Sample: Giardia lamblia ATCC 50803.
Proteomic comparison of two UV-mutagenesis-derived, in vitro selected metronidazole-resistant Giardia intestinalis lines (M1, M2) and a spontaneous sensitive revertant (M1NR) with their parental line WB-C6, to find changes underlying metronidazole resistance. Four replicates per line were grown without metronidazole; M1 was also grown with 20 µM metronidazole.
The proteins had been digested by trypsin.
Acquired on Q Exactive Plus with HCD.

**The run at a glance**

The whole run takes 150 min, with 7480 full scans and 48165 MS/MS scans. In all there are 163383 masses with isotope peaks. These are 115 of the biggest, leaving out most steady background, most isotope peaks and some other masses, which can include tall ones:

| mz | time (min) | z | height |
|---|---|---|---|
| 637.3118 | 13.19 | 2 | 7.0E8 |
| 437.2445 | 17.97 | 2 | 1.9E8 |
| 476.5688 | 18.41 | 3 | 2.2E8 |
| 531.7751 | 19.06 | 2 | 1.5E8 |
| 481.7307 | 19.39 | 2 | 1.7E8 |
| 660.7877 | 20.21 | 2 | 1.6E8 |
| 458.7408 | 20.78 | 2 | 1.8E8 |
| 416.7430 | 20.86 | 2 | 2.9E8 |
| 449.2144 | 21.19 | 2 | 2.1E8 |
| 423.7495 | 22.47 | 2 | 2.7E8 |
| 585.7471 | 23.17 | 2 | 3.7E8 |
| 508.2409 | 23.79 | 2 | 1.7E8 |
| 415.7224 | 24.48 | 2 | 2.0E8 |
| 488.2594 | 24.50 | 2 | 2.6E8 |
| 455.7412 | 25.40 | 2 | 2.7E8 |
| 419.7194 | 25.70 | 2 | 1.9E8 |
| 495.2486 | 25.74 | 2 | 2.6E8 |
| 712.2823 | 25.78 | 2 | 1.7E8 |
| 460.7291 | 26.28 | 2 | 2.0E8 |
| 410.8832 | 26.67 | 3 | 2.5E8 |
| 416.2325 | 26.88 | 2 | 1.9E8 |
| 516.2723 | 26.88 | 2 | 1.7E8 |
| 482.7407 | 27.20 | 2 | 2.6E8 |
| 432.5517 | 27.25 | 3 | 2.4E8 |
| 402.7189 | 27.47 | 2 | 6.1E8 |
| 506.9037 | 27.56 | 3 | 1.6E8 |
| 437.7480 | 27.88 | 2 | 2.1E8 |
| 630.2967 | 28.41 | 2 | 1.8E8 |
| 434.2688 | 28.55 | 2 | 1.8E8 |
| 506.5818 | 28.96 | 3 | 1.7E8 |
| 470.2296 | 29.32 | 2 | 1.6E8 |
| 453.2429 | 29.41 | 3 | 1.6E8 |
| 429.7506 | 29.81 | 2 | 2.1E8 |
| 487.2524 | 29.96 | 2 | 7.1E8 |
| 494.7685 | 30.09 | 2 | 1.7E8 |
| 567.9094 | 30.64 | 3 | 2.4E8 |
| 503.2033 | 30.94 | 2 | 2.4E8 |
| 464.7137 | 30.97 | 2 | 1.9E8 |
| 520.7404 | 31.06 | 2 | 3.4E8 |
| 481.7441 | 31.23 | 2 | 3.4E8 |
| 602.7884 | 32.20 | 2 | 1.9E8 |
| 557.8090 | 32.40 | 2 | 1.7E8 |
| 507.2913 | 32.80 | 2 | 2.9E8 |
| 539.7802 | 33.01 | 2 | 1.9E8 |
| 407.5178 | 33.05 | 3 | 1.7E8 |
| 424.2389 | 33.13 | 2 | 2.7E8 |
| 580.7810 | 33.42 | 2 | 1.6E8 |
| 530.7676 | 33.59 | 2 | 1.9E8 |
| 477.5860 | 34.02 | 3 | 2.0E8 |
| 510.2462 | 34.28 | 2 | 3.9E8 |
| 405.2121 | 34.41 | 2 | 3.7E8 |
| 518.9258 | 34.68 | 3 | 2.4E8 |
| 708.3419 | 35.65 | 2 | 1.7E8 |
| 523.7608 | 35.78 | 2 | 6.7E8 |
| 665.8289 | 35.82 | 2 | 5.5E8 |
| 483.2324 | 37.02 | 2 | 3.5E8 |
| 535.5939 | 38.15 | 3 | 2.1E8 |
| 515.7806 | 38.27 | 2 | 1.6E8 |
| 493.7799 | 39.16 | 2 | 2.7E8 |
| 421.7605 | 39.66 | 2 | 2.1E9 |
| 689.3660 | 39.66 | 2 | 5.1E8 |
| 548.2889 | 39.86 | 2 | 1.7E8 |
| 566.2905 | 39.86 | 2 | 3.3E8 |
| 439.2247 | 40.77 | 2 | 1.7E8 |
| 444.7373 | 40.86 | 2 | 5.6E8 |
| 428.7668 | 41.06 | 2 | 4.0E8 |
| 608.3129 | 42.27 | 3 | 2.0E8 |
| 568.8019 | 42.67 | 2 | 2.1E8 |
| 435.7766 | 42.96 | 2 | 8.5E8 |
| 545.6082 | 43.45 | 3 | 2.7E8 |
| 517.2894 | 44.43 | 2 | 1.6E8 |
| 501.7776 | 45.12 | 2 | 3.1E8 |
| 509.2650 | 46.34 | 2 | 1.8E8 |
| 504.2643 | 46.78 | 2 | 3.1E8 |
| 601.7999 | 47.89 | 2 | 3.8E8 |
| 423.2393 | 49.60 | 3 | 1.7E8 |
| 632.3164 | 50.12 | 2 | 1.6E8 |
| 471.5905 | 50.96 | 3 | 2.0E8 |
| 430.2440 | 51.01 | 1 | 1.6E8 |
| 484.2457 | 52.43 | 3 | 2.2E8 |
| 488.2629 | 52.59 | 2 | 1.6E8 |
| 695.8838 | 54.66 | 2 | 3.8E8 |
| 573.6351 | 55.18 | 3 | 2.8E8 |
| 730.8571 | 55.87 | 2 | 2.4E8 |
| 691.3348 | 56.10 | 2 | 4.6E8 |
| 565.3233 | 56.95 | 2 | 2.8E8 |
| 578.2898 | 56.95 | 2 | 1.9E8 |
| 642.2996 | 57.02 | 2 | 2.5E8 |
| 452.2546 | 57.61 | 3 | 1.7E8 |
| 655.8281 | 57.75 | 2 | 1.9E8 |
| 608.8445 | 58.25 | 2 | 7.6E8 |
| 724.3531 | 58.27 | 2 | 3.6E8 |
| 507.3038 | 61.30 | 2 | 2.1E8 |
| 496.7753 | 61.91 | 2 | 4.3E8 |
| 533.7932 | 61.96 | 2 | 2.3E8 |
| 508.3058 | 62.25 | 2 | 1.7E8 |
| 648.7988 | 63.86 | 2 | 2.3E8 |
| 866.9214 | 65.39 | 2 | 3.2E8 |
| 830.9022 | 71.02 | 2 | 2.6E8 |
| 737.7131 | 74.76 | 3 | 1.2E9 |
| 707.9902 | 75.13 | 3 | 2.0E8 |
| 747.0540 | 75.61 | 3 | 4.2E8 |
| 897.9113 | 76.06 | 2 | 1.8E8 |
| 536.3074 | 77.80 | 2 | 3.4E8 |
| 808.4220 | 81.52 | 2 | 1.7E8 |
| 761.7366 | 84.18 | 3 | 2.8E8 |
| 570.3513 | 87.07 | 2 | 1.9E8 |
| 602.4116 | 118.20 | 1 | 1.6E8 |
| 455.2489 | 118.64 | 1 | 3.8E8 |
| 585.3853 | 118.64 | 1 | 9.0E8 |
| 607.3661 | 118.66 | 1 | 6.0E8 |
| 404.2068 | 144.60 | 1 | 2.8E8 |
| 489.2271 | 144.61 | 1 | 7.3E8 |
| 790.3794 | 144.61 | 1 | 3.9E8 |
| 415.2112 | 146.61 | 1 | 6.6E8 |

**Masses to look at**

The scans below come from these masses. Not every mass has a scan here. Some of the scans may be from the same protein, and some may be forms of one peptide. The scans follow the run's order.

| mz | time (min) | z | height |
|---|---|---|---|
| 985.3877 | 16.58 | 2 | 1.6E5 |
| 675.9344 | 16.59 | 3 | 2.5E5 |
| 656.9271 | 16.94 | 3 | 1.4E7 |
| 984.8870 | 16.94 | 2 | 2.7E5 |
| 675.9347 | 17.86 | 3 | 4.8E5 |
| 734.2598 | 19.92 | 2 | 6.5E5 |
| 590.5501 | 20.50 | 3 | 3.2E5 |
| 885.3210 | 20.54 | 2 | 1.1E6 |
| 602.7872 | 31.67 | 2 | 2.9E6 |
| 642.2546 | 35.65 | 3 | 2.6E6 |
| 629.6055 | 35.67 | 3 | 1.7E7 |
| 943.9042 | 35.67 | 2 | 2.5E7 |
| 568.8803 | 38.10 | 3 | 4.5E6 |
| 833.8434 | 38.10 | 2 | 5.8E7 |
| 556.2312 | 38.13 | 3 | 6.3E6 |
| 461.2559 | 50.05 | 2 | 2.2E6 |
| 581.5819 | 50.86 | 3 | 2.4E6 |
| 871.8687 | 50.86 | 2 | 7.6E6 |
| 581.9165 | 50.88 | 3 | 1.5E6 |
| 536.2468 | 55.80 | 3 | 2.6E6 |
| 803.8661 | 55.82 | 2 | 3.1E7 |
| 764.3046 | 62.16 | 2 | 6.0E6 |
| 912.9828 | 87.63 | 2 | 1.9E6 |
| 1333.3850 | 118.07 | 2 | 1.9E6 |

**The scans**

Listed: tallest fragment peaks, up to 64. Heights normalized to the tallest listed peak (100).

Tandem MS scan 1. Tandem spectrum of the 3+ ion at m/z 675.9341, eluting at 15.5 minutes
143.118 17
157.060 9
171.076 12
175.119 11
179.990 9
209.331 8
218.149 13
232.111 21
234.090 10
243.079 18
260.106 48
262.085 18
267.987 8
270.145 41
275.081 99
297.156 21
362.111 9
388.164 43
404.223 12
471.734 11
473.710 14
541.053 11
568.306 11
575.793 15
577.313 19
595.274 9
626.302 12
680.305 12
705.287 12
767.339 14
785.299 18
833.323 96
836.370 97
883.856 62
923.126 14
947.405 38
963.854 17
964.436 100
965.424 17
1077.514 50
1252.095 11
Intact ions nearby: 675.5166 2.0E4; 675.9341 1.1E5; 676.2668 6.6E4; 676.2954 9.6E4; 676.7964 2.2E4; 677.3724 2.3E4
Explained peaks: 218.149: y2, 232.111: a2, 260.106: b2, 680.305: y6, 767.339: y7, 833.323: y14++, 883.856: y15++, 963.854: y16++
Plausible peptides:
- VC[+57.0215]TPC[+57.0215]H[+57.0215]ESC[+57.0215]ASC[+57.0215]STNAK (25%)
- VC[+57.0215]TPC[+57.0215]HE[+57.0215]SC[+57.0215]ASC[+57.0215]STNAK (10%)
- none of these (65%)

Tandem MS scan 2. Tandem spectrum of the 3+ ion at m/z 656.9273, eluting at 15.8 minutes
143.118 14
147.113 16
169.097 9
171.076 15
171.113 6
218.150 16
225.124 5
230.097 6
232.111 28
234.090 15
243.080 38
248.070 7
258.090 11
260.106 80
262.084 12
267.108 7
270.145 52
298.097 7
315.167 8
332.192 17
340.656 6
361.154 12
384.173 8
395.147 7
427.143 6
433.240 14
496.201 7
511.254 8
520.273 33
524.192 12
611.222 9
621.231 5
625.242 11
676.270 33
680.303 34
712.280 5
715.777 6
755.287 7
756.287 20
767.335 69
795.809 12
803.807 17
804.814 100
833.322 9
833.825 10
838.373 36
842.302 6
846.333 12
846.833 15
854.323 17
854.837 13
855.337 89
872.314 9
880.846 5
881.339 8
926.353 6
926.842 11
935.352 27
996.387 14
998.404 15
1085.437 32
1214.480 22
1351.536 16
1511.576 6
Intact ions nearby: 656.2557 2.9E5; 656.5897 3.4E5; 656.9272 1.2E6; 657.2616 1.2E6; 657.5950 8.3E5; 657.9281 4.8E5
Explained peaks: 147.113: y1, 218.150: y2, 230.097: int(PC[+57.0215]-CO), 232.111: a2, 234.090: int(C[+57.0215]T-CO), 248.070: int(SC[+57.0215]), 258.090: int(PC[+57.0215]), 260.106: b2, 262.084: int(C[+57.0215]T), 267.108: int(HE), 298.097: int(C[+57.0215]H), 315.167: y3-NH3, 332.192: y3, 340.656: y6++, 361.154: b3, 384.173: y7++, 395.147: int(PC[+57.0215]H), 427.143: int(C[+57.0215]HE), 433.240: y4, 496.201: int(TPC[+57.0215]H), 520.273: y5, 524.192: int(PC[+57.0215]HE), 611.222: int(PC[+57.0215]HES), 676.270: y12++, 680.303: y6, 756.287: y13++, 767.335: y7, 795.809: y14-H2O++, 804.814: y14++, 838.373: y8, 846.333: y15-H2O++, 846.833: y15-H2O++ M+1, 855.337: y15++, 926.353: y16-H2O++, 926.842: y16-NH3++, 935.352: y16++, 998.404: y9, 1085.437: y10, 1214.480: y11, 1351.536: y12, 1511.576: y13
Plausible peptides:
- VC[+57.0215]TPC[+57.0215]HESC[+57.0215]ASC[+57.0215]STNAK (99%)

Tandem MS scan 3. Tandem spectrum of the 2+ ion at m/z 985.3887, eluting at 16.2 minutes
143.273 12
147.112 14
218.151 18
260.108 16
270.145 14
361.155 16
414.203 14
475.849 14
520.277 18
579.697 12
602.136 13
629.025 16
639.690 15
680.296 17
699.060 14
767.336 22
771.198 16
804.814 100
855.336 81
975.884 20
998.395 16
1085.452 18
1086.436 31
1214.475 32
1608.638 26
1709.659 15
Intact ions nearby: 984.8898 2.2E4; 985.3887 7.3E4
Explained peaks: 147.112: y1, 218.151: y2, 260.108: b2, 361.155: b3, 520.277: y5, 680.296: y6, 767.336: y7, 804.814: y14++, 855.336: y15++, 975.884: prec-H2O++, 998.395: y9, 1085.452: y10, 1214.475: y11, 1608.638: y14, 1709.659: y15
Plausible peptides:
- VC[+57.0215]TPC[+57.0215]HESC[+57.0215]ASC[+57.0215]STNAK via the M+1 peak (99%)

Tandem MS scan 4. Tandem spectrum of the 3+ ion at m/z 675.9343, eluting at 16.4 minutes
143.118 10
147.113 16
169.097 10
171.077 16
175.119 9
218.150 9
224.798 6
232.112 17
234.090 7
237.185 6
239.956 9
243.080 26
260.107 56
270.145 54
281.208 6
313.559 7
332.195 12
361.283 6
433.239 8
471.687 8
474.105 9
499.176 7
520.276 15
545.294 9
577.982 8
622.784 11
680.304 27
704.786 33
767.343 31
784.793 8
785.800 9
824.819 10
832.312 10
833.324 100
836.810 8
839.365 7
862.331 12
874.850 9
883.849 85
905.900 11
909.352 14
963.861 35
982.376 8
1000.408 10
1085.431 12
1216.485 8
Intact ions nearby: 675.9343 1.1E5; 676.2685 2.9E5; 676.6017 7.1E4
Against scan 2, the neutral mass is about 57.02 Da heavier. The peaks in common include scan 2's y1, y2, y3, y4, y5, y6, y7 and y10. Shifted by that mass, divided by the ion's charge: that scan's y12++ to 704.786, y13++ to 784.793, y14++ to 833.324, y15++ to 883.849, y16++ to 963.861.
Explained peaks: 147.113: y1, 218.150: y2, 232.112: a2, 260.107: b2, 332.195: y3, 433.239: y4, 520.276: y5, 680.304: y6, 704.786: y12++, 767.343: y7, 784.793: y13++, 824.819: y14-NH3++, 833.324: y14++, 874.850: y15-H2O++, 883.849: y15++, 963.861: y16++, 1085.431: y10
Plausible peptides:
- VC[+57.0215]TPC[+57.0215]H[+57.0215]ESC[+57.0215]ASC[+57.0215]STNAK (55%)
- VC[+57.0215]TPC[+57.0215]HE[+57.0215]SC[+57.0215]ASC[+57.0215]STNAK (20%)
- none of these (25%)

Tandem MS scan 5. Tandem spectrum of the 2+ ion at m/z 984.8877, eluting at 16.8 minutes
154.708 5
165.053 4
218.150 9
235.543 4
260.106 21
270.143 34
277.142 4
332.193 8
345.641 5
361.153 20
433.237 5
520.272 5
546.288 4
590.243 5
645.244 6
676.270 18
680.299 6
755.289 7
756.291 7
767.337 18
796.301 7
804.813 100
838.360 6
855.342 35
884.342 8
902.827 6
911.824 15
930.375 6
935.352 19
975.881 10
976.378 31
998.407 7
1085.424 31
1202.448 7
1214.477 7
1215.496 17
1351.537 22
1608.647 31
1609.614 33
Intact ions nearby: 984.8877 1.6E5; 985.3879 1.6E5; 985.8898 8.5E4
The same neutral mass as scan 2, at another charge. Recurring here: that scan's y10, y11, y12, y12++, y13++, y14++, y15++ and y16++.
Explained peaks: 218.150: y2, 260.106: b2, 332.193: y3, 361.153: b3, 433.237: y4, 520.272: y5, 645.244: b11++, 676.270: y12++, 680.299: y6, 755.289: b6, 756.291: y13++, 767.337: y7, 796.301: y14-NH3++, 804.813: y14++, 838.360: y8, 855.342: y15++, 884.342: b7, 902.827: b16-H2O++, 911.824: b16++, 935.352: y16++, 975.881: prec-H2O++, 976.378: prec-NH3++, 998.407: y9, 1085.424: y10, 1202.448: b10, 1214.477: y11, 1351.537: y12, 1608.647: y14
Plausible peptides:
- VC[+57.0215]TPC[+57.0215]HESC[+57.0215]ASC[+57.0215]STNAK (99%)

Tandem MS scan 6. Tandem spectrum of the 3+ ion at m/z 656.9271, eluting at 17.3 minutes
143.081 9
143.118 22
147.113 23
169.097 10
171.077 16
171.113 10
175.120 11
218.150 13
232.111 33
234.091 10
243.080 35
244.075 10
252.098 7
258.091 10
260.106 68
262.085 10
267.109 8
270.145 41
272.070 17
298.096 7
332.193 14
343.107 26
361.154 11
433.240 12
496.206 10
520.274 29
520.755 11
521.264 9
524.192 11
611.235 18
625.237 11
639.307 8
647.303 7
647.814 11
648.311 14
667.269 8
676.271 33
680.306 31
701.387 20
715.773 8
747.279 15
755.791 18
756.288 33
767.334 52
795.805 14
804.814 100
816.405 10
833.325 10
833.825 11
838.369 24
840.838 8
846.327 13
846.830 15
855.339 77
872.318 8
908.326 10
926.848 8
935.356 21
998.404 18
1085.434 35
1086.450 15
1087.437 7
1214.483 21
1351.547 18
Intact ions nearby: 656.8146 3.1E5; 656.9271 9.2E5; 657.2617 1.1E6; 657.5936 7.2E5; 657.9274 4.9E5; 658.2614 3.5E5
Same precursor as scan 2, but 2 min later. Shared peaks include that scan's y10, y11, y12, y12++, y13++, y14++, y15++ and y16++.
Explained peaks: 147.113: y1, 218.150: y2, 232.111: a2, 234.091: int(C[+57.0215]T-CO), 244.075: int(C[+57.0215]T-H2O), 258.091: int(PC[+57.0215]), 260.106: b2, 262.085: int(C[+57.0215]T), 267.109: int(HE), 298.096: int(C[+57.0215]H), 332.193: y3, 361.154: b3, 433.240: y4, 520.274: y5, 524.192: int(PC[+57.0215]HE), 667.269: y12-H2O++, 676.271: y12++, 680.306: y6, 747.279: y13-H2O++, 756.288: y13++, 767.334: y7, 795.805: y14-H2O++, 804.814: y14++, 838.369: y8, 846.327: y15-H2O++, 846.830: y15-NH3++, 855.339: y15++, 926.848: y16-NH3++, 935.356: y16++, 998.404: y9, 1085.434: y10, 1214.483: y11, 1351.547: y12
Plausible peptides:
- VC[+57.0215]TPC[+57.0215]HESC[+57.0215]ASC[+57.0215]STNAK (99%)

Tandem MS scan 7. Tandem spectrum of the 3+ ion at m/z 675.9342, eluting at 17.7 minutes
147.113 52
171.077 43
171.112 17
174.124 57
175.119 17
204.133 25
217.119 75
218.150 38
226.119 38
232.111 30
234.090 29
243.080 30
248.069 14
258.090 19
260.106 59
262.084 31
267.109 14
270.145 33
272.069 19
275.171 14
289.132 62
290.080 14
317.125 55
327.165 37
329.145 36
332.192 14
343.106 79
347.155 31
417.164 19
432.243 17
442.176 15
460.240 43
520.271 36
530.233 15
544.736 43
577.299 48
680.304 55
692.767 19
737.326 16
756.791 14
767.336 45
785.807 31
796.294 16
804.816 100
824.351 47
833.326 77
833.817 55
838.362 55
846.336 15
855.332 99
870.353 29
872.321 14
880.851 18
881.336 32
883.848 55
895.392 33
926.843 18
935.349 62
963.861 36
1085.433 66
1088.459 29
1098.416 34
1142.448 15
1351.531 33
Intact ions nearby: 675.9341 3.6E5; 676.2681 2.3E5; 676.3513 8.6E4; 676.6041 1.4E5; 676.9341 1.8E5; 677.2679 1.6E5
Explained peaks: 147.113: y1, 218.150: y2, 232.111: a2, 260.106: b2, 332.192: y3, 520.271: y5, 680.304: y6, 767.336: y7, 833.326: y14++, 838.362: y8, 883.848: y15++, 963.861: y16++, 1085.433: y10
Plausible peptides:
- VC[+57.0215]TPC[+57.0215]H[+57.0215]ESC[+57.0215]ASC[+57.0215]STNAK (35%)
- VC[+57.0215]TPC[+57.0215]HE[+57.0215]SC[+57.0215]ASC[+57.0215]STNAK (15%)
- [+57.0215]-VC[+57.0215]TPC[+57.0215]HESC[+57.0215]ASC[+57.0215]STNAK (10%)
- none of these (40%)

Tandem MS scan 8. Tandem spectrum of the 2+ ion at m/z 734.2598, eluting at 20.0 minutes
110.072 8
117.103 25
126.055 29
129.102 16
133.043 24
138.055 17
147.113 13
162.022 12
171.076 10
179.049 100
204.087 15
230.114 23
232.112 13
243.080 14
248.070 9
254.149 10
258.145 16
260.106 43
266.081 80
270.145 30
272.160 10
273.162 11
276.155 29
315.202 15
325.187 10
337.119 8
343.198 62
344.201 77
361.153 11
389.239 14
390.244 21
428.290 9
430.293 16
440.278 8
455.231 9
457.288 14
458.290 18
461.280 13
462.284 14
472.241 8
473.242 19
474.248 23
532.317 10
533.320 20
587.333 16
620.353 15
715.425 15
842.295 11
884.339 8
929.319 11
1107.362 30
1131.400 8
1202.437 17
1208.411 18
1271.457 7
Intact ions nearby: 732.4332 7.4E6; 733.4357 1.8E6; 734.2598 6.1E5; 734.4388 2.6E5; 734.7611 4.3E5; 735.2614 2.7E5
Compared with scan 6, this peptide measures about 501.25 Da lighter. The peaks in common include that scan's b2 and b3. Shifted by that mass: that scan's y6 to 179.049 (y1 here), y7 to 266.081 (y2 here), y8 to 337.119 (y3 here).
Explained peaks: 110.072: Imm-H, 133.043: Imm-C(cam), 179.049: y1, 232.112: a2, 248.070: y2-H2O, 260.106: b2, 266.081: y2, 337.119: y3, 361.153: b3, 884.339: b7, 1107.362: y9, 1131.400: b9, 1202.437: b10, 1208.411: y10, 1271.457: b11-H2O
Plausible peptides:
- VC[+57.0215]TPC[+57.0215]HESC[+57.0215]ASC[+57.0215] (99%)

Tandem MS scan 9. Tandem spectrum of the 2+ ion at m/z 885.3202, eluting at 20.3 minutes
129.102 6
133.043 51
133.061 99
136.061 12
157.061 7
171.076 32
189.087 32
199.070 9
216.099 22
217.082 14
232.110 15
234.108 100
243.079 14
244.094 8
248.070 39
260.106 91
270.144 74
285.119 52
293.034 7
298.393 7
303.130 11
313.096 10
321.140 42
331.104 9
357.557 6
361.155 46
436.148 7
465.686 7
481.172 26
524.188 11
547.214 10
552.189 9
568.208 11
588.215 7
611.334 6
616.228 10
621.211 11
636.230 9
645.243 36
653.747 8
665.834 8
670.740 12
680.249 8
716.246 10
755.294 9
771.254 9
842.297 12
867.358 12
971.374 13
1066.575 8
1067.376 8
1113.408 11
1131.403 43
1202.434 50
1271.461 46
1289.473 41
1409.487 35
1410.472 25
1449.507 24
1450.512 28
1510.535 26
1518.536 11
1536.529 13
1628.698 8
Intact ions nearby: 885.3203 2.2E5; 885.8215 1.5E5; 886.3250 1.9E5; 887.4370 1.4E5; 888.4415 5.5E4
Against scan 6, the neutral mass is about 199.13 Da lighter. Recurring here: scan 6's b2 and b3. Moved by the same mass: scan 6's y3 to 133.061 (y1 here), y4 to 234.108 (y2 here), y5 to 321.140 (y3 here), y6 to 481.172 (y4 here), y7 to 568.208 (y5 here).
Explained peaks: 133.043: Imm-C(cam), 133.061: y1, 171.076: int(ST-H2O), 189.087: int(ST), 216.099: y2-H2O, 217.082: y2-NH3, 232.110: a2, 234.108: y2, 248.070: int(SC[+57.0215]), 260.106: b2, 303.130: y3-H2O, 321.140: y3, 361.155: b3, 436.148: int(SC[+57.0215]ST), 481.172: y4, 568.208: y5, 636.230: b11-H2O++, 645.243: b11++, 716.246: b12-H2O++, 755.294: b6, 771.254: int(PC[+57.0215]HESC[+57.0215]), 971.374: b8, 1113.408: b9-H2O, 1131.403: b9, 1202.434: b10, 1271.461: b11-H2O, 1289.473: b11, 1409.487: y12, 1449.507: b12, 1450.512: b12 M+1, 1510.535: y13, 1518.536: b13-H2O, 1536.529: b13
Plausible peptides:
- VC[+57.0215]TPC[+57.0215]HESC[+57.0215]ASC[+57.0215]STN (99%)

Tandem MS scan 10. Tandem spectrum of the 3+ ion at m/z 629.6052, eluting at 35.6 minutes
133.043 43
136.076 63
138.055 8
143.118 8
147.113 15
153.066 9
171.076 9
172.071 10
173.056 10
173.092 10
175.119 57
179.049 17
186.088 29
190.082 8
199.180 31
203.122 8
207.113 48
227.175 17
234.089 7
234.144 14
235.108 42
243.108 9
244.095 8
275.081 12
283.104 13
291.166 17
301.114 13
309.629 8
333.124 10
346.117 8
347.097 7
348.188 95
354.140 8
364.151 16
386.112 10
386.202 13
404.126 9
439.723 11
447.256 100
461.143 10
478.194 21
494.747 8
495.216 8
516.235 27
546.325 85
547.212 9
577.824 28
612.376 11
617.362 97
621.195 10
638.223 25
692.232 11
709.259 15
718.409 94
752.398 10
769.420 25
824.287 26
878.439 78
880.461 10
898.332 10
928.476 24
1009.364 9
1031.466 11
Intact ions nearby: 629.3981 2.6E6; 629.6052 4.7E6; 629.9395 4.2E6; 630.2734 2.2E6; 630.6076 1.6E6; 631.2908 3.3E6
Explained peaks: 133.043: Imm-C(cam), 136.076: Imm-Y, 147.113: y1, 173.056: int(DG), 173.092: int(TA), 186.088: int(GQ), 207.113: a2, 234.144: y2, 235.108: b2, 244.095: int(EN), 275.081: int(NC[+57.0215]), 291.166: y3, 301.114: int(DGQ), 333.124: int(C[+57.0215]TA), 346.117: int(NC[+57.0215]A), 348.188: y4, 364.151: b3, 386.112: int(ENC[+57.0215]-H2O), 404.126: int(ENC[+57.0215]), 439.723: y9++, 447.256: y5, 461.143: int(NC[+57.0215]AD), 478.194: b4, 494.747: y10-H2O++, 546.325: y6, 617.362: y7, 621.195: b5-NH3, 638.223: b5, 692.232: b6-NH3, 709.259: b6, 718.409: y8, 824.287: b7, 878.439: y9, 1009.364: b9
Plausible peptides:
- YAENC[+57.0215]ADGQC[+57.0215]TAVVGGSK (99%)

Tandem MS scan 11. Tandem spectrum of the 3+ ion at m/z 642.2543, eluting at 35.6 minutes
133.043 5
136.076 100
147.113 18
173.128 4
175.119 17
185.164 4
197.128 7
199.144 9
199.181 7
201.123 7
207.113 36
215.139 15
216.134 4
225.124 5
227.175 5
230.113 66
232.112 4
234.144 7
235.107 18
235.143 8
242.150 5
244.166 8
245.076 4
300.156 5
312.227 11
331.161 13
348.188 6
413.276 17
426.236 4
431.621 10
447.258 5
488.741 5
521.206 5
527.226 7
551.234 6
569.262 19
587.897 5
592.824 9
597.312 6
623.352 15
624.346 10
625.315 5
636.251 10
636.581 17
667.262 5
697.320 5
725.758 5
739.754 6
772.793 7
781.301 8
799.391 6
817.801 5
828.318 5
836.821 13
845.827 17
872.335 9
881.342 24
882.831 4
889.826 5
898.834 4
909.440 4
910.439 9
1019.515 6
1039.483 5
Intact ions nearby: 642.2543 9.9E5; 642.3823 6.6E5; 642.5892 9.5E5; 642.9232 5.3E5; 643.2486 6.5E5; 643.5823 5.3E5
Explained peaks: 133.043: Imm-C(cam), 136.076: Imm-Y, 147.113: y1, 199.144: int(VV), 207.113: a2, 216.134: y2-H2O, 234.144: y2, 235.107: b2, 331.161: y4-NH3, 348.188: y4, 447.258: y5, 521.206: y15+++, 587.897: y17+++, 636.251: prec-H2O+++, 636.581: prec-NH3+++, 772.793: y15-NH3++, 781.301: y15++, 836.821: y16-H2O++, 845.827: y16++, 872.335: y17-H2O++, 881.342: y17++
Plausible peptides:
- YAENC[+57.0215]ADGQC[+57.0215]TAVVGGSK, carrying a calcium ion in place of two protons (+37.947 Da) at an undetermined site (40%)
- none of these (60%)

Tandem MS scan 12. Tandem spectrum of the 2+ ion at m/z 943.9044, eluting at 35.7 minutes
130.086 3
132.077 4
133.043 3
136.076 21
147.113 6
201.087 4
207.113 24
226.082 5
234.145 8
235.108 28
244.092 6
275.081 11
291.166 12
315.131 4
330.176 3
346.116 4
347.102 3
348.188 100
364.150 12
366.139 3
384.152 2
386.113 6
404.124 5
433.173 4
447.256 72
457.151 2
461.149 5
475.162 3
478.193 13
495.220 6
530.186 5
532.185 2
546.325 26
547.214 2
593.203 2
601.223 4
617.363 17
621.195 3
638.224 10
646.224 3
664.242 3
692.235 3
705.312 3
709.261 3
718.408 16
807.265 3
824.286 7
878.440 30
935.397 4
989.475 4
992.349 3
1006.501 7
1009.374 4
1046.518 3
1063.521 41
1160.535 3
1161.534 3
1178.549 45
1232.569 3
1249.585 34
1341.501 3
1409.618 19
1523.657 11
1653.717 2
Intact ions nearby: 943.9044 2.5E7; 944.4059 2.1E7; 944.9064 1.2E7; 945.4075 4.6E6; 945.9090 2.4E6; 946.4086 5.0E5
The same neutral mass as scan 10, at another charge and at about the same time. Recurring here: that scan's y2, y3, y4, y5, y6, y7, y8 and y9.
Explained peaks: 130.086: y1-NH3, 133.043: Imm-C(cam), 136.076: Imm-Y, 147.113: y1, 201.087: int(AE), 207.113: a2, 226.082: int(EN-H2O), 234.145: y2, 235.108: b2, 244.092: int(EN), 275.081: int(NC[+57.0215]), 291.166: y3, 315.131: int(AEN), 330.176: y4-H2O, 346.116: int(NC[+57.0215]A), 347.102: int(C[+57.0215]AD), 348.188: y4, 364.150: b3, 386.113: int(ENC[+57.0215]-H2O), 404.124: int(ENC[+57.0215]), 447.256: y5, 461.149: int(NC[+57.0215]AD), 475.162: int(AENC[+57.0215]), 478.193: b4, 546.325: y6, 617.363: y7, 621.195: b5-NH3, 638.224: b5, 692.235: b6-NH3, 705.312: y14++, 709.261: b6, 718.408: y8, 807.265: b7-NH3, 824.286: b7, 878.440: y9, 935.397: prec-NH3++, 989.475: y10-NH3, 992.349: b9-NH3, 1006.501: y10, 1009.374: b9, 1063.521: y11, 1160.535: y12-H2O, 1161.534: y12-H2O M+1, 1178.549: y12, 1232.569: y13-NH3, 1249.585: y13, 1409.618: y14, 1523.657: y15
Plausible peptides:
- YAENC[+57.0215]ADGQC[+57.0215]TAVVGGSK (99%)

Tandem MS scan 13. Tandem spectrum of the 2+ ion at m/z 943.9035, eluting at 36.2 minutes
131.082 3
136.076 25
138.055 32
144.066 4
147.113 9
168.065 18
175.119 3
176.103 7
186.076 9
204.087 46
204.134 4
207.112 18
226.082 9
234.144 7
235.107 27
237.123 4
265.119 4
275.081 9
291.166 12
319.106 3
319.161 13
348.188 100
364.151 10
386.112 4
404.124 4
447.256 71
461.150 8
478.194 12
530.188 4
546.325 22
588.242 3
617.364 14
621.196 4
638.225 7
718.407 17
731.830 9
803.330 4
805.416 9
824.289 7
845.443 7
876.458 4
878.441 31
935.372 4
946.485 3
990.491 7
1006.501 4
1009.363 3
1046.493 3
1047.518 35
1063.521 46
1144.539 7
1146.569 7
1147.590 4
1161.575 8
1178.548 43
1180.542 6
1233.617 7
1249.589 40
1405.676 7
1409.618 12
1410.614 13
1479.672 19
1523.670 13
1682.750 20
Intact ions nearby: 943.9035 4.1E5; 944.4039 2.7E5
The same neutral mass as scan 10, at another charge. Shared peaks include scan 10's y2, y3, y4, y5, y6, y7, y8 and y9.
Explained peaks: 136.076: Imm-Y, 147.113: y1, 207.112: a2, 234.144: y2, 235.107: b2, 275.081: int(NC[+57.0215]), 291.166: y3, 348.188: y4, 364.151: b3, 386.112: int(ENC[+57.0215]-H2O), 404.124: int(ENC[+57.0215]), 447.256: y5, 478.194: b4, 546.325: y6, 617.364: y7, 621.196: b5-NH3, 638.225: b5, 718.407: y8, 824.289: b7, 878.441: y9, 1006.501: y10, 1009.363: b9, 1046.493: y11-NH3, 1063.521: y11, 1178.548: y12, 1249.589: y13, 1409.618: y14, 1410.614: y14 M+1, 1523.670: y15
Plausible peptides:
- YAENC[+57.0215]ADGQC[+57.0215]TAVVGGSK (99%)

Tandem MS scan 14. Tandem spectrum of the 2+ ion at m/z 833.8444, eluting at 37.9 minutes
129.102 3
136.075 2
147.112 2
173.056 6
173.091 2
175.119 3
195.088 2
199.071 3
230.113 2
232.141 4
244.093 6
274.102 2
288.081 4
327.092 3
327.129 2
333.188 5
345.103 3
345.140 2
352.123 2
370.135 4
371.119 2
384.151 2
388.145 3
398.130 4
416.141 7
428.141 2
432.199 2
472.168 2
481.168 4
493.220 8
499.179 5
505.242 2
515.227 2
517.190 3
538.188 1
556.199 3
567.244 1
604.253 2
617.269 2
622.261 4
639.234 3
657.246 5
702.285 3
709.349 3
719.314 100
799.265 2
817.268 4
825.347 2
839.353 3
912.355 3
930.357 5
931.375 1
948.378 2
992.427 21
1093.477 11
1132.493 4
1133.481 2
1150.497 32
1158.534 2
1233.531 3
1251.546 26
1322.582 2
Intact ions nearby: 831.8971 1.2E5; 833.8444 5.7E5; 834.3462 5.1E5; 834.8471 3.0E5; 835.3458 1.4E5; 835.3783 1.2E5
Explained peaks: 173.056: b2, 173.091: int(AT), 175.119: y1, 230.113: int(GAT), 232.141: y2, 244.093: int(DGA), 288.081: b3, 327.092: b4-H2O, 333.188: y3, 345.103: b4, 345.140: int(DGAT), 388.145: a5, 398.130: b5-H2O, 416.141: b5, 493.220: y4, 499.179: b6-H2O, 517.190: b6, 556.199: b7-H2O, 567.244: y10-NH3++, 604.253: y5-H2O, 617.269: y11-H2O++, 622.261: y5, 657.246: b8-H2O, 702.285: y6-NH3, 719.314: y6, 930.357: b10-H2O, 948.378: b10, 992.427: y8, 1093.477: y9, 1132.493: y10-H2O, 1133.481: y10-NH3, 1150.497: y10, 1233.531: y11-H2O, 1251.546: y11, 1322.582: y12
Plausible peptides:
- GDDGATGTC[+57.0215]IPEC[+57.0215]TGR (99%)

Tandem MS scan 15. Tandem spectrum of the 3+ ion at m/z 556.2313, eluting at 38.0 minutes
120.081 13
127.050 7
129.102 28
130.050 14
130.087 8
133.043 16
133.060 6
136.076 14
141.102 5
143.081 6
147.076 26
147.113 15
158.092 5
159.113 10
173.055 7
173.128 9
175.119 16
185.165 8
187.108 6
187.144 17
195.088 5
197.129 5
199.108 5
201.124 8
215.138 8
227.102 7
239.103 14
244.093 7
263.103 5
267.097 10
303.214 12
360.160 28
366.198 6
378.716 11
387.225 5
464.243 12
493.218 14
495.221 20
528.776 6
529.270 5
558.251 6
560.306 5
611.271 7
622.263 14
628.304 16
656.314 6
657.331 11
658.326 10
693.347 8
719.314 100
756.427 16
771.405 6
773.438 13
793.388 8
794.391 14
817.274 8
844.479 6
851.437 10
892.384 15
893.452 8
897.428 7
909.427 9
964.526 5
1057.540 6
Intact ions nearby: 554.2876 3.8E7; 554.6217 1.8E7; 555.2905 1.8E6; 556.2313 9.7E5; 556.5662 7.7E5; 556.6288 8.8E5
Same neutral mass as scan 14, at another charge and at about the same time. Shared peaks include scan 14's b2, y1, y4, y5 and y6.
Explained peaks: 133.043: Imm-C(cam), 158.092: y1-NH3, 173.055: b2, 175.119: y1, 244.093: int(DGA), 360.160: y6++, 493.218: y4, 622.263: y5, 719.314: y6, 817.274: b9-H2O
Plausible peptides:
- GDDGATGTC[+57.0215]IPEC[+57.0215]TGR (90%)

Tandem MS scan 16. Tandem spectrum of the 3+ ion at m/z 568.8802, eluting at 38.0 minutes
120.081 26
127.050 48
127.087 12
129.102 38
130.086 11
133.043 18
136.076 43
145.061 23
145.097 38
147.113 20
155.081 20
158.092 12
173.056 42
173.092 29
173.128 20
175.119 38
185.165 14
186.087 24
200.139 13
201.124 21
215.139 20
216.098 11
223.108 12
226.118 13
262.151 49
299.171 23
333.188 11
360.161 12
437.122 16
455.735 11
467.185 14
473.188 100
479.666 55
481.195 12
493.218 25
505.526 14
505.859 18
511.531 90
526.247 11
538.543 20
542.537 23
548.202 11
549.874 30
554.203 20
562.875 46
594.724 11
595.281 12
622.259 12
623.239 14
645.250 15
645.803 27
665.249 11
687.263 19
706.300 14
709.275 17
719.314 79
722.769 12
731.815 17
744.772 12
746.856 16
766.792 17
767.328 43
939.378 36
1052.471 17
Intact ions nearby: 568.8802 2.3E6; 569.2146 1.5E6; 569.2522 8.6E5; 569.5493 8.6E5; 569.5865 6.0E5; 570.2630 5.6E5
Explained peaks: none
Plausible peptides: unassigned

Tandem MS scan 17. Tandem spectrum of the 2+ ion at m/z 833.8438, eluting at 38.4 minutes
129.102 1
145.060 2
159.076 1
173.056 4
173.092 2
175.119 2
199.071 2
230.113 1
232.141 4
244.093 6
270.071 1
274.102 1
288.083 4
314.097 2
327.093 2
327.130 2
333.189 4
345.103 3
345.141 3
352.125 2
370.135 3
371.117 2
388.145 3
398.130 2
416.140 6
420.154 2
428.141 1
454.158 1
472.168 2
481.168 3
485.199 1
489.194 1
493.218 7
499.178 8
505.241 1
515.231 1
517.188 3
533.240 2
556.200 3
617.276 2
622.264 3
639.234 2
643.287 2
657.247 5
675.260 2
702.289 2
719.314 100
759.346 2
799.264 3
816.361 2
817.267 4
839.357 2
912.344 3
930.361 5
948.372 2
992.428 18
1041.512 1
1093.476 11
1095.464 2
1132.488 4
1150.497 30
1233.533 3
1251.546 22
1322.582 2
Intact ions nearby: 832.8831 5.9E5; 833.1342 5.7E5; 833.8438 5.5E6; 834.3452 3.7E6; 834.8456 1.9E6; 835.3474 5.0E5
The same neutral mass as scan 15, at another charge and at about the same time. Shared peaks include that scan's b2, y1, y4, y5 and y6.
Explained peaks: 145.060: a2, 159.076: int(TG), 173.056: b2, 173.092: int(AT), 175.119: y1, 230.113: int(GAT), 232.141: y2, 244.093: int(DGA), 270.071: b3-H2O, 288.083: b3, 327.093: b4-H2O, 333.189: y3, 345.103: b4, 345.141: int(DGAT), 388.145: a5, 398.130: b5-H2O, 416.140: b5, 420.154: int(TGTC[+57.0215]), 489.194: a6, 493.218: y4, 499.178: b6-H2O, 517.188: b6, 556.200: b7-H2O, 617.276: y11-H2O++, 622.264: y5, 657.247: b8-H2O, 675.260: b8, 702.289: y6-NH3, 719.314: y6, 930.361: b10-H2O, 948.372: b10, 992.428: y8, 1093.476: y9, 1132.488: y10-H2O, 1150.497: y10, 1233.533: y11-H2O, 1251.546: y11, 1322.582: y12
Plausible peptides:
- GDDGATGTC[+57.0215]IPEC[+57.0215]TGR (99%)

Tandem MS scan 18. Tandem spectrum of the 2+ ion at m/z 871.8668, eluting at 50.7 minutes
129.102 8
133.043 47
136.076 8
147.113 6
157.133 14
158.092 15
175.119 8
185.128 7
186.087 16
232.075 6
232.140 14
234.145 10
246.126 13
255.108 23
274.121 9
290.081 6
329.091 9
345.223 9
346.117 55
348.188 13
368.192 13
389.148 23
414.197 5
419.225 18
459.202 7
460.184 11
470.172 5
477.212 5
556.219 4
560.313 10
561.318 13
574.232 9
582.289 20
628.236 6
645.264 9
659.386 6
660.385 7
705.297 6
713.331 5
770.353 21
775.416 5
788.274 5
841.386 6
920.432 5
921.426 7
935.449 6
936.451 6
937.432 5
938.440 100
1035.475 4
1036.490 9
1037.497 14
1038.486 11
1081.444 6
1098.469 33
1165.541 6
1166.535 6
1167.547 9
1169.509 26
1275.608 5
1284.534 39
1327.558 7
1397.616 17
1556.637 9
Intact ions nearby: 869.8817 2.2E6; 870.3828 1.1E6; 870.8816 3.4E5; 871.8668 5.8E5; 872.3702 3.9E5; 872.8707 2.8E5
Explained peaks: 129.102: y1-H2O, 133.043: Imm-C(cam), 136.076: Imm-Y, 147.113: y1, 158.092: a2, 186.087: b2, 232.075: int(AC[+57.0215]), 234.145: y2, 246.126: int(C[+57.0215]L-CO), 274.121: int(C[+57.0215]L), 329.091: b3-NH3, 346.117: b3, 348.188: y3, 389.148: int(C[+57.0215]LD), 419.225: y4, 459.202: b4, 460.184: int(AC[+57.0215]LD), 556.219: b5-H2O, 574.232: b5, 582.289: y5, 628.236: b6-NH3, 645.264: b6, 713.331: y6, 770.353: y7, 788.274: b7-NH3, 841.386: y8, 920.432: y9-H2O, 938.440: y9, 1081.444: y10-NH3, 1098.469: y10, 1169.509: y11, 1284.534: y12, 1397.616: y13
Plausible peptides:
- NAC[+57.0215]LDAC[+57.0215]PAGMYANSK (99%)

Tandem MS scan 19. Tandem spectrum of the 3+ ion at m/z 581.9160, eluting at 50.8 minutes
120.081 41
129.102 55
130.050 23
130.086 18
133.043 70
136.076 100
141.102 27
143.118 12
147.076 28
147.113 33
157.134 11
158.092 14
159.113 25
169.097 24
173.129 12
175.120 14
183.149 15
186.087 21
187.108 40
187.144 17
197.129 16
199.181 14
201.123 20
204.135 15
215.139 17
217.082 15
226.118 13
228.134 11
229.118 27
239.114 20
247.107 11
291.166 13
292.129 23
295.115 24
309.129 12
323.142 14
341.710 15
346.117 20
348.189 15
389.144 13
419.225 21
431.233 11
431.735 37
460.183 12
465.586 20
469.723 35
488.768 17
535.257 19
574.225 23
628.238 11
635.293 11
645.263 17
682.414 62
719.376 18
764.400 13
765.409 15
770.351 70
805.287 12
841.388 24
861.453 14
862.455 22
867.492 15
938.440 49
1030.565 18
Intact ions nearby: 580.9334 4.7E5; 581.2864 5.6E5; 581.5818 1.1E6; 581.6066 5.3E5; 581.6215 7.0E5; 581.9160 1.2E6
Explained peaks: 129.102: y1-H2O, 130.086: y1-NH3, 133.043: Imm-C(cam), 136.076: Imm-Y, 147.113: y1, 158.092: a2, 186.087: b2, 226.118: int(PAG), 346.117: b3, 348.189: y3, 419.225: y4, 460.183: int(AC[+57.0215]LD), 469.723: y9++, 574.225: b5, 628.238: b6-NH3, 645.263: b6, 770.351: y7, 841.388: y8, 938.440: y9
Plausible peptides:
- NAC[+57.0215]LDAC[+57.0215]PAGMYANSK via the M+1 peak (99%)

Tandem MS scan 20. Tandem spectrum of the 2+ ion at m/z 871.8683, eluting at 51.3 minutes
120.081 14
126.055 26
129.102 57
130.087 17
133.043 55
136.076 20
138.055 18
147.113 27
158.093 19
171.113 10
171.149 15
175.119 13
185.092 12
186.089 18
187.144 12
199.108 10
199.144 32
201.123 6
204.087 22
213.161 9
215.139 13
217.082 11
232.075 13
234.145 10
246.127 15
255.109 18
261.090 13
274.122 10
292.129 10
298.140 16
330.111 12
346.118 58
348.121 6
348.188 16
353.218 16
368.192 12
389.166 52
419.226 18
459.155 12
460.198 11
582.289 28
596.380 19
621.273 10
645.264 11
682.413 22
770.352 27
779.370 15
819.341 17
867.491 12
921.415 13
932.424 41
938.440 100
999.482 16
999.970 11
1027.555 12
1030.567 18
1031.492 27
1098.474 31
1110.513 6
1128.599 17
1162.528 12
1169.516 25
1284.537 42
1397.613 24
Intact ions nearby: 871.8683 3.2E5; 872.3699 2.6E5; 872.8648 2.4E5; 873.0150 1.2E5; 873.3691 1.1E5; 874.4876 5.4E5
Same precursor as scan 18. The peaks in common include scan 18's y4, y5, y7, y9, y10, y11, y12 and y13.
Explained peaks: 129.102: y1-H2O, 130.087: y1-NH3, 133.043: Imm-C(cam), 136.076: Imm-Y, 147.113: y1, 158.093: a2, 186.089: b2, 234.145: y2, 346.118: b3, 348.188: y3, 419.226: y4, 582.289: y5, 645.264: b6, 770.352: y7, 921.415: y9-NH3, 938.440: y9, 1098.474: y10, 1169.516: y11, 1284.537: y12, 1397.613: y13
Plausible peptides:
- NAC[+57.0215]LDAC[+57.0215]PAGMYANSK (99%)

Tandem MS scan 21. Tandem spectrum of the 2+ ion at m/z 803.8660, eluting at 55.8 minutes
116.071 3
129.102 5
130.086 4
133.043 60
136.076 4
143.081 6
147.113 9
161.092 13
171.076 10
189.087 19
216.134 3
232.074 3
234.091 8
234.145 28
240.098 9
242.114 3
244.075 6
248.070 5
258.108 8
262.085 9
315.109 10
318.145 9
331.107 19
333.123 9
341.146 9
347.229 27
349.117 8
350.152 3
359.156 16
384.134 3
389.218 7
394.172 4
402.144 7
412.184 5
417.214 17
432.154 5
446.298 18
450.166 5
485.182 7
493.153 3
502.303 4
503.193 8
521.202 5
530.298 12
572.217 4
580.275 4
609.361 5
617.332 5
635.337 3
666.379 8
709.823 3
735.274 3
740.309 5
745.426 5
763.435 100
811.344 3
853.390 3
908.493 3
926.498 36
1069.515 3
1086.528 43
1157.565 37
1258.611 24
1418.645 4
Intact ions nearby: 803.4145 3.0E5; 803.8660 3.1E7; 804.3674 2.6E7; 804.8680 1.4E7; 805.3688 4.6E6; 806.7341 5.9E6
Explained peaks: 129.102: y1-H2O, 130.086: y1-NH3, 133.043: Imm-C(cam), 136.076: Imm-Y, 147.113: y1, 161.092: a2, 171.076: b2-H2O, 189.087: b2, 216.134: y2-H2O, 232.074: int(AC[+57.0215]), 234.091: int(C[+57.0215]T-CO), 234.145: y2, 244.075: int(C[+57.0215]T-H2O), 248.070: int(SC[+57.0215]), 262.085: int(C[+57.0215]T), 315.109: int(C[+57.0215]TA-H2O), 318.145: int(YPG), 331.107: b3-H2O, 333.123: int(C[+57.0215]TA), 347.229: y3, 349.117: b3, 417.214: int(PGYV), 432.154: b4-H2O, 446.298: y4, 450.166: b4, 493.153: int(C[+57.0215]TAC[+57.0215]), 503.193: b5-H2O, 521.202: b5, 530.298: int(PGYVL), 609.361: y5, 617.332: int(PGYVLS), 666.379: y6, 709.823: y12++, 745.426: y7-H2O, 763.435: y7, 908.493: y8-H2O, 926.498: y8, 1086.528: y9, 1157.565: y10, 1258.611: y11, 1418.645: y12
Plausible peptides:
- TSC[+57.0215]TAC[+57.0215]YPGYVLSK (99%)

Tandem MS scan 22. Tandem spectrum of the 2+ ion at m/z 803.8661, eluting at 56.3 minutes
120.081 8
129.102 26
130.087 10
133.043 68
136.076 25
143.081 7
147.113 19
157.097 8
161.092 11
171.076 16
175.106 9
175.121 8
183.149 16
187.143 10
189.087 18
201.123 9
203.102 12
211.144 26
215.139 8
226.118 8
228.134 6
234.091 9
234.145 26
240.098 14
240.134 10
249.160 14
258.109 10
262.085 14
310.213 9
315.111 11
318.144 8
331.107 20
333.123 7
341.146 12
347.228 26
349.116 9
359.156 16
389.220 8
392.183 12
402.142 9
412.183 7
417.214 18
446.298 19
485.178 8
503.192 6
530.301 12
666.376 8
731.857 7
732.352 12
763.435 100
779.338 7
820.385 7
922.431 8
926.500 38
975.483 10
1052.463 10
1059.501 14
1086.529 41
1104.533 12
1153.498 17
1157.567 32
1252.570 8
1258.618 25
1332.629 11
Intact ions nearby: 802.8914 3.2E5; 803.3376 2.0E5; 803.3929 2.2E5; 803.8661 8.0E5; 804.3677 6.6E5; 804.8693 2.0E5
The same precursor as scan 21. Shared peaks include that scan's y3, y4, y6, y7, y8, y9, y10 and y11.
Explained peaks: 129.102: y1-H2O, 130.087: y1-NH3, 133.043: Imm-C(cam), 136.076: Imm-Y, 147.113: y1, 161.092: a2, 171.076: b2-H2O, 189.087: b2, 201.123: int(LS), 234.091: int(C[+57.0215]T-CO), 234.145: y2, 262.085: int(C[+57.0215]T), 315.111: int(C[+57.0215]TA-H2O), 318.144: int(YPG), 331.107: b3-H2O, 333.123: int(C[+57.0215]TA), 347.228: y3, 349.116: b3, 417.214: int(PGYV), 446.298: y4, 503.192: b5-H2O, 530.301: int(PGYVL), 666.376: y6, 763.435: y7, 926.500: y8, 1086.529: y9, 1157.567: y10, 1258.618: y11
Plausible peptides:
- TSC[+57.0215]TAC[+57.0215]YPGYVLSK (99%)

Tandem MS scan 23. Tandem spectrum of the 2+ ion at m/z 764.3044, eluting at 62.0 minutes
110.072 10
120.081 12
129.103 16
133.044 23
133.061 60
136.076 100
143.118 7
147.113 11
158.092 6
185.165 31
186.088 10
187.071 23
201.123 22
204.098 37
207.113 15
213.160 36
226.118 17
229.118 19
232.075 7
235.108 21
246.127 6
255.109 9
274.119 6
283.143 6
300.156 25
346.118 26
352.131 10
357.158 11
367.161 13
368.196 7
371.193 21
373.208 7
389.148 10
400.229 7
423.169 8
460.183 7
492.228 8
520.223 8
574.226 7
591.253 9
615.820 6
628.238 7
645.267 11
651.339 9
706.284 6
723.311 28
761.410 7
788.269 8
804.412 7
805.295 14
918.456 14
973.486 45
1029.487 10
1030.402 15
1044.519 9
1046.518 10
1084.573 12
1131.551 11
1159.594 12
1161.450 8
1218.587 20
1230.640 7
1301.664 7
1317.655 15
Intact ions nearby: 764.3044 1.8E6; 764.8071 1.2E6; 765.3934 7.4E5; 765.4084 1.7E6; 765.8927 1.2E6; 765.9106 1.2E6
Against scan 18, the neutral mass is about 215.12 Da lighter. Recurring here: that scan's b2, b3, b5 and b6. Moved by the same mass: scan 18's y3 to 133.061 (y1 here), y4 to 204.098 (y2 here), y5 to 367.161 (y3 here), y9 to 723.311 (y7 here).
Explained peaks: 133.044: Imm-C(cam), 133.061: y1, 136.076: Imm-Y, 158.092: a2, 186.088: b2, 187.071: y2-NH3, 204.098: y2, 226.118: int(PAG), 300.156: int(LDA), 346.118: b3, 352.131: int(GMY), 357.158: int(PAGM), 367.161: y3, 389.148: int(C[+57.0215]LD), 423.169: int(AGMY), 460.183: int(AC[+57.0215]LD), 520.223: int(PAGMY), 574.226: b5, 628.238: b6-NH3, 645.267: b6, 706.284: y7-NH3, 723.311: y7, 788.269: b7-NH3, 805.295: b7, 1030.402: b10, 1161.450: b11
Plausible peptides:
- NAC[+57.0215]LDAC[+57.0215]PAGMYAN (99%)

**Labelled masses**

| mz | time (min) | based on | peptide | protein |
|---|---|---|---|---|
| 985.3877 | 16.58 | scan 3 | VC[+57.0215]TPC[+57.0215]HESC[+57.0215]ASC[+57.0215]STNAK via the M+1 peak | VSP (A8BBQ0) |
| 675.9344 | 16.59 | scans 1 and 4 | VC[+57.0215]TPC[+57.0215]H[+57.0215]ESC[+57.0215]ASC[+57.0215]STNAK (uncertain) | VSP (A8BBQ0), if the peptide is right |
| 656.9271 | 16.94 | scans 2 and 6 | VC[+57.0215]TPC[+57.0215]HESC[+57.0215]ASC[+57.0215]STNAK | VSP (A8BBQ0) |
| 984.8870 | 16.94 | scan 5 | VC[+57.0215]TPC[+57.0215]HESC[+57.0215]ASC[+57.0215]STNAK | VSP (A8BBQ0) |
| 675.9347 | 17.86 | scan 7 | VC[+57.0215]TPC[+57.0215]H[+57.0215]ESC[+57.0215]ASC[+57.0215]STNAK (only a guess) | VSP (A8BBQ0), if the peptide is right |
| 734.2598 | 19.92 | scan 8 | VC[+57.0215]TPC[+57.0215]HESC[+57.0215]ASC[+57.0215] | VSP (A8BBQ0) |
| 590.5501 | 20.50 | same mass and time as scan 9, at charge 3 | VC[+57.0215]TPC[+57.0215]HESC[+57.0215]ASC[+57.0215]STN | VSP (A8BBQ0) |
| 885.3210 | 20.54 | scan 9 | VC[+57.0215]TPC[+57.0215]HESC[+57.0215]ASC[+57.0215]STN | VSP (A8BBQ0) |
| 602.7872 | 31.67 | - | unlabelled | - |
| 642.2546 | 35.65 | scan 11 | YAENC[+57.0215]ADGQC[+57.0215]TAVVGGSK with a calcium ion in place of two protons (+37.947 Da); the site is not settled (only a guess) | VSP (A8BBQ0), if the peptide is right |
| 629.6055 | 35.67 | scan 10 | YAENC[+57.0215]ADGQC[+57.0215]TAVVGGSK | VSP (A8BBQ0) |
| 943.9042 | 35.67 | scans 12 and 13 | YAENC[+57.0215]ADGQC[+57.0215]TAVVGGSK | VSP (A8BBQ0) |
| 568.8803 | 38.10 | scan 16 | unlabelled | - |
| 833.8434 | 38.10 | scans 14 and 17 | GDDGATGTC[+57.0215]IPEC[+57.0215]TGR | VSP (A8BBQ0) |
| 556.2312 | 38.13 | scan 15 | GDDGATGTC[+57.0215]IPEC[+57.0215]TGR | VSP (A8BBQ0) |
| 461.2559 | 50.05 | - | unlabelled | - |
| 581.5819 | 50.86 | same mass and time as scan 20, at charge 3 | NAC[+57.0215]LDAC[+57.0215]PAGMYANSK | VSP (A8BBQ0) |
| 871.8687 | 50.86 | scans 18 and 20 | NAC[+57.0215]LDAC[+57.0215]PAGMYANSK | VSP (A8BBQ0) |
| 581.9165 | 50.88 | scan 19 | NAC[+57.0215]LDAC[+57.0215]PAGMYANSK via the M+1 peak | VSP (A8BBQ0) |
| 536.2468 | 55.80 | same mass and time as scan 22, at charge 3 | TSC[+57.0215]TAC[+57.0215]YPGYVLSK | VSP (A8BBQ0) |
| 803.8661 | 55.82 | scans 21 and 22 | TSC[+57.0215]TAC[+57.0215]YPGYVLSK | VSP (A8BBQ0) |
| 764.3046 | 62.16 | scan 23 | NAC[+57.0215]LDAC[+57.0215]PAGMYAN | VSP (A8BBQ0) |
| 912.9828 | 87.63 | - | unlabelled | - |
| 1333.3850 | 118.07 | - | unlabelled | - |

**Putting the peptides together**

- Scans 2, 3, 5, 6, 8, 9, 10, 12, 13, 14, 15, 17, 18, 19, 20, 21, 22 and 23: 8 peptides of VSP (GL50803_0041472, A8BBQ0). These scans cover residues 300-380 of its 587 residues. Scans 1, 4, 7 and 11 may belong here too.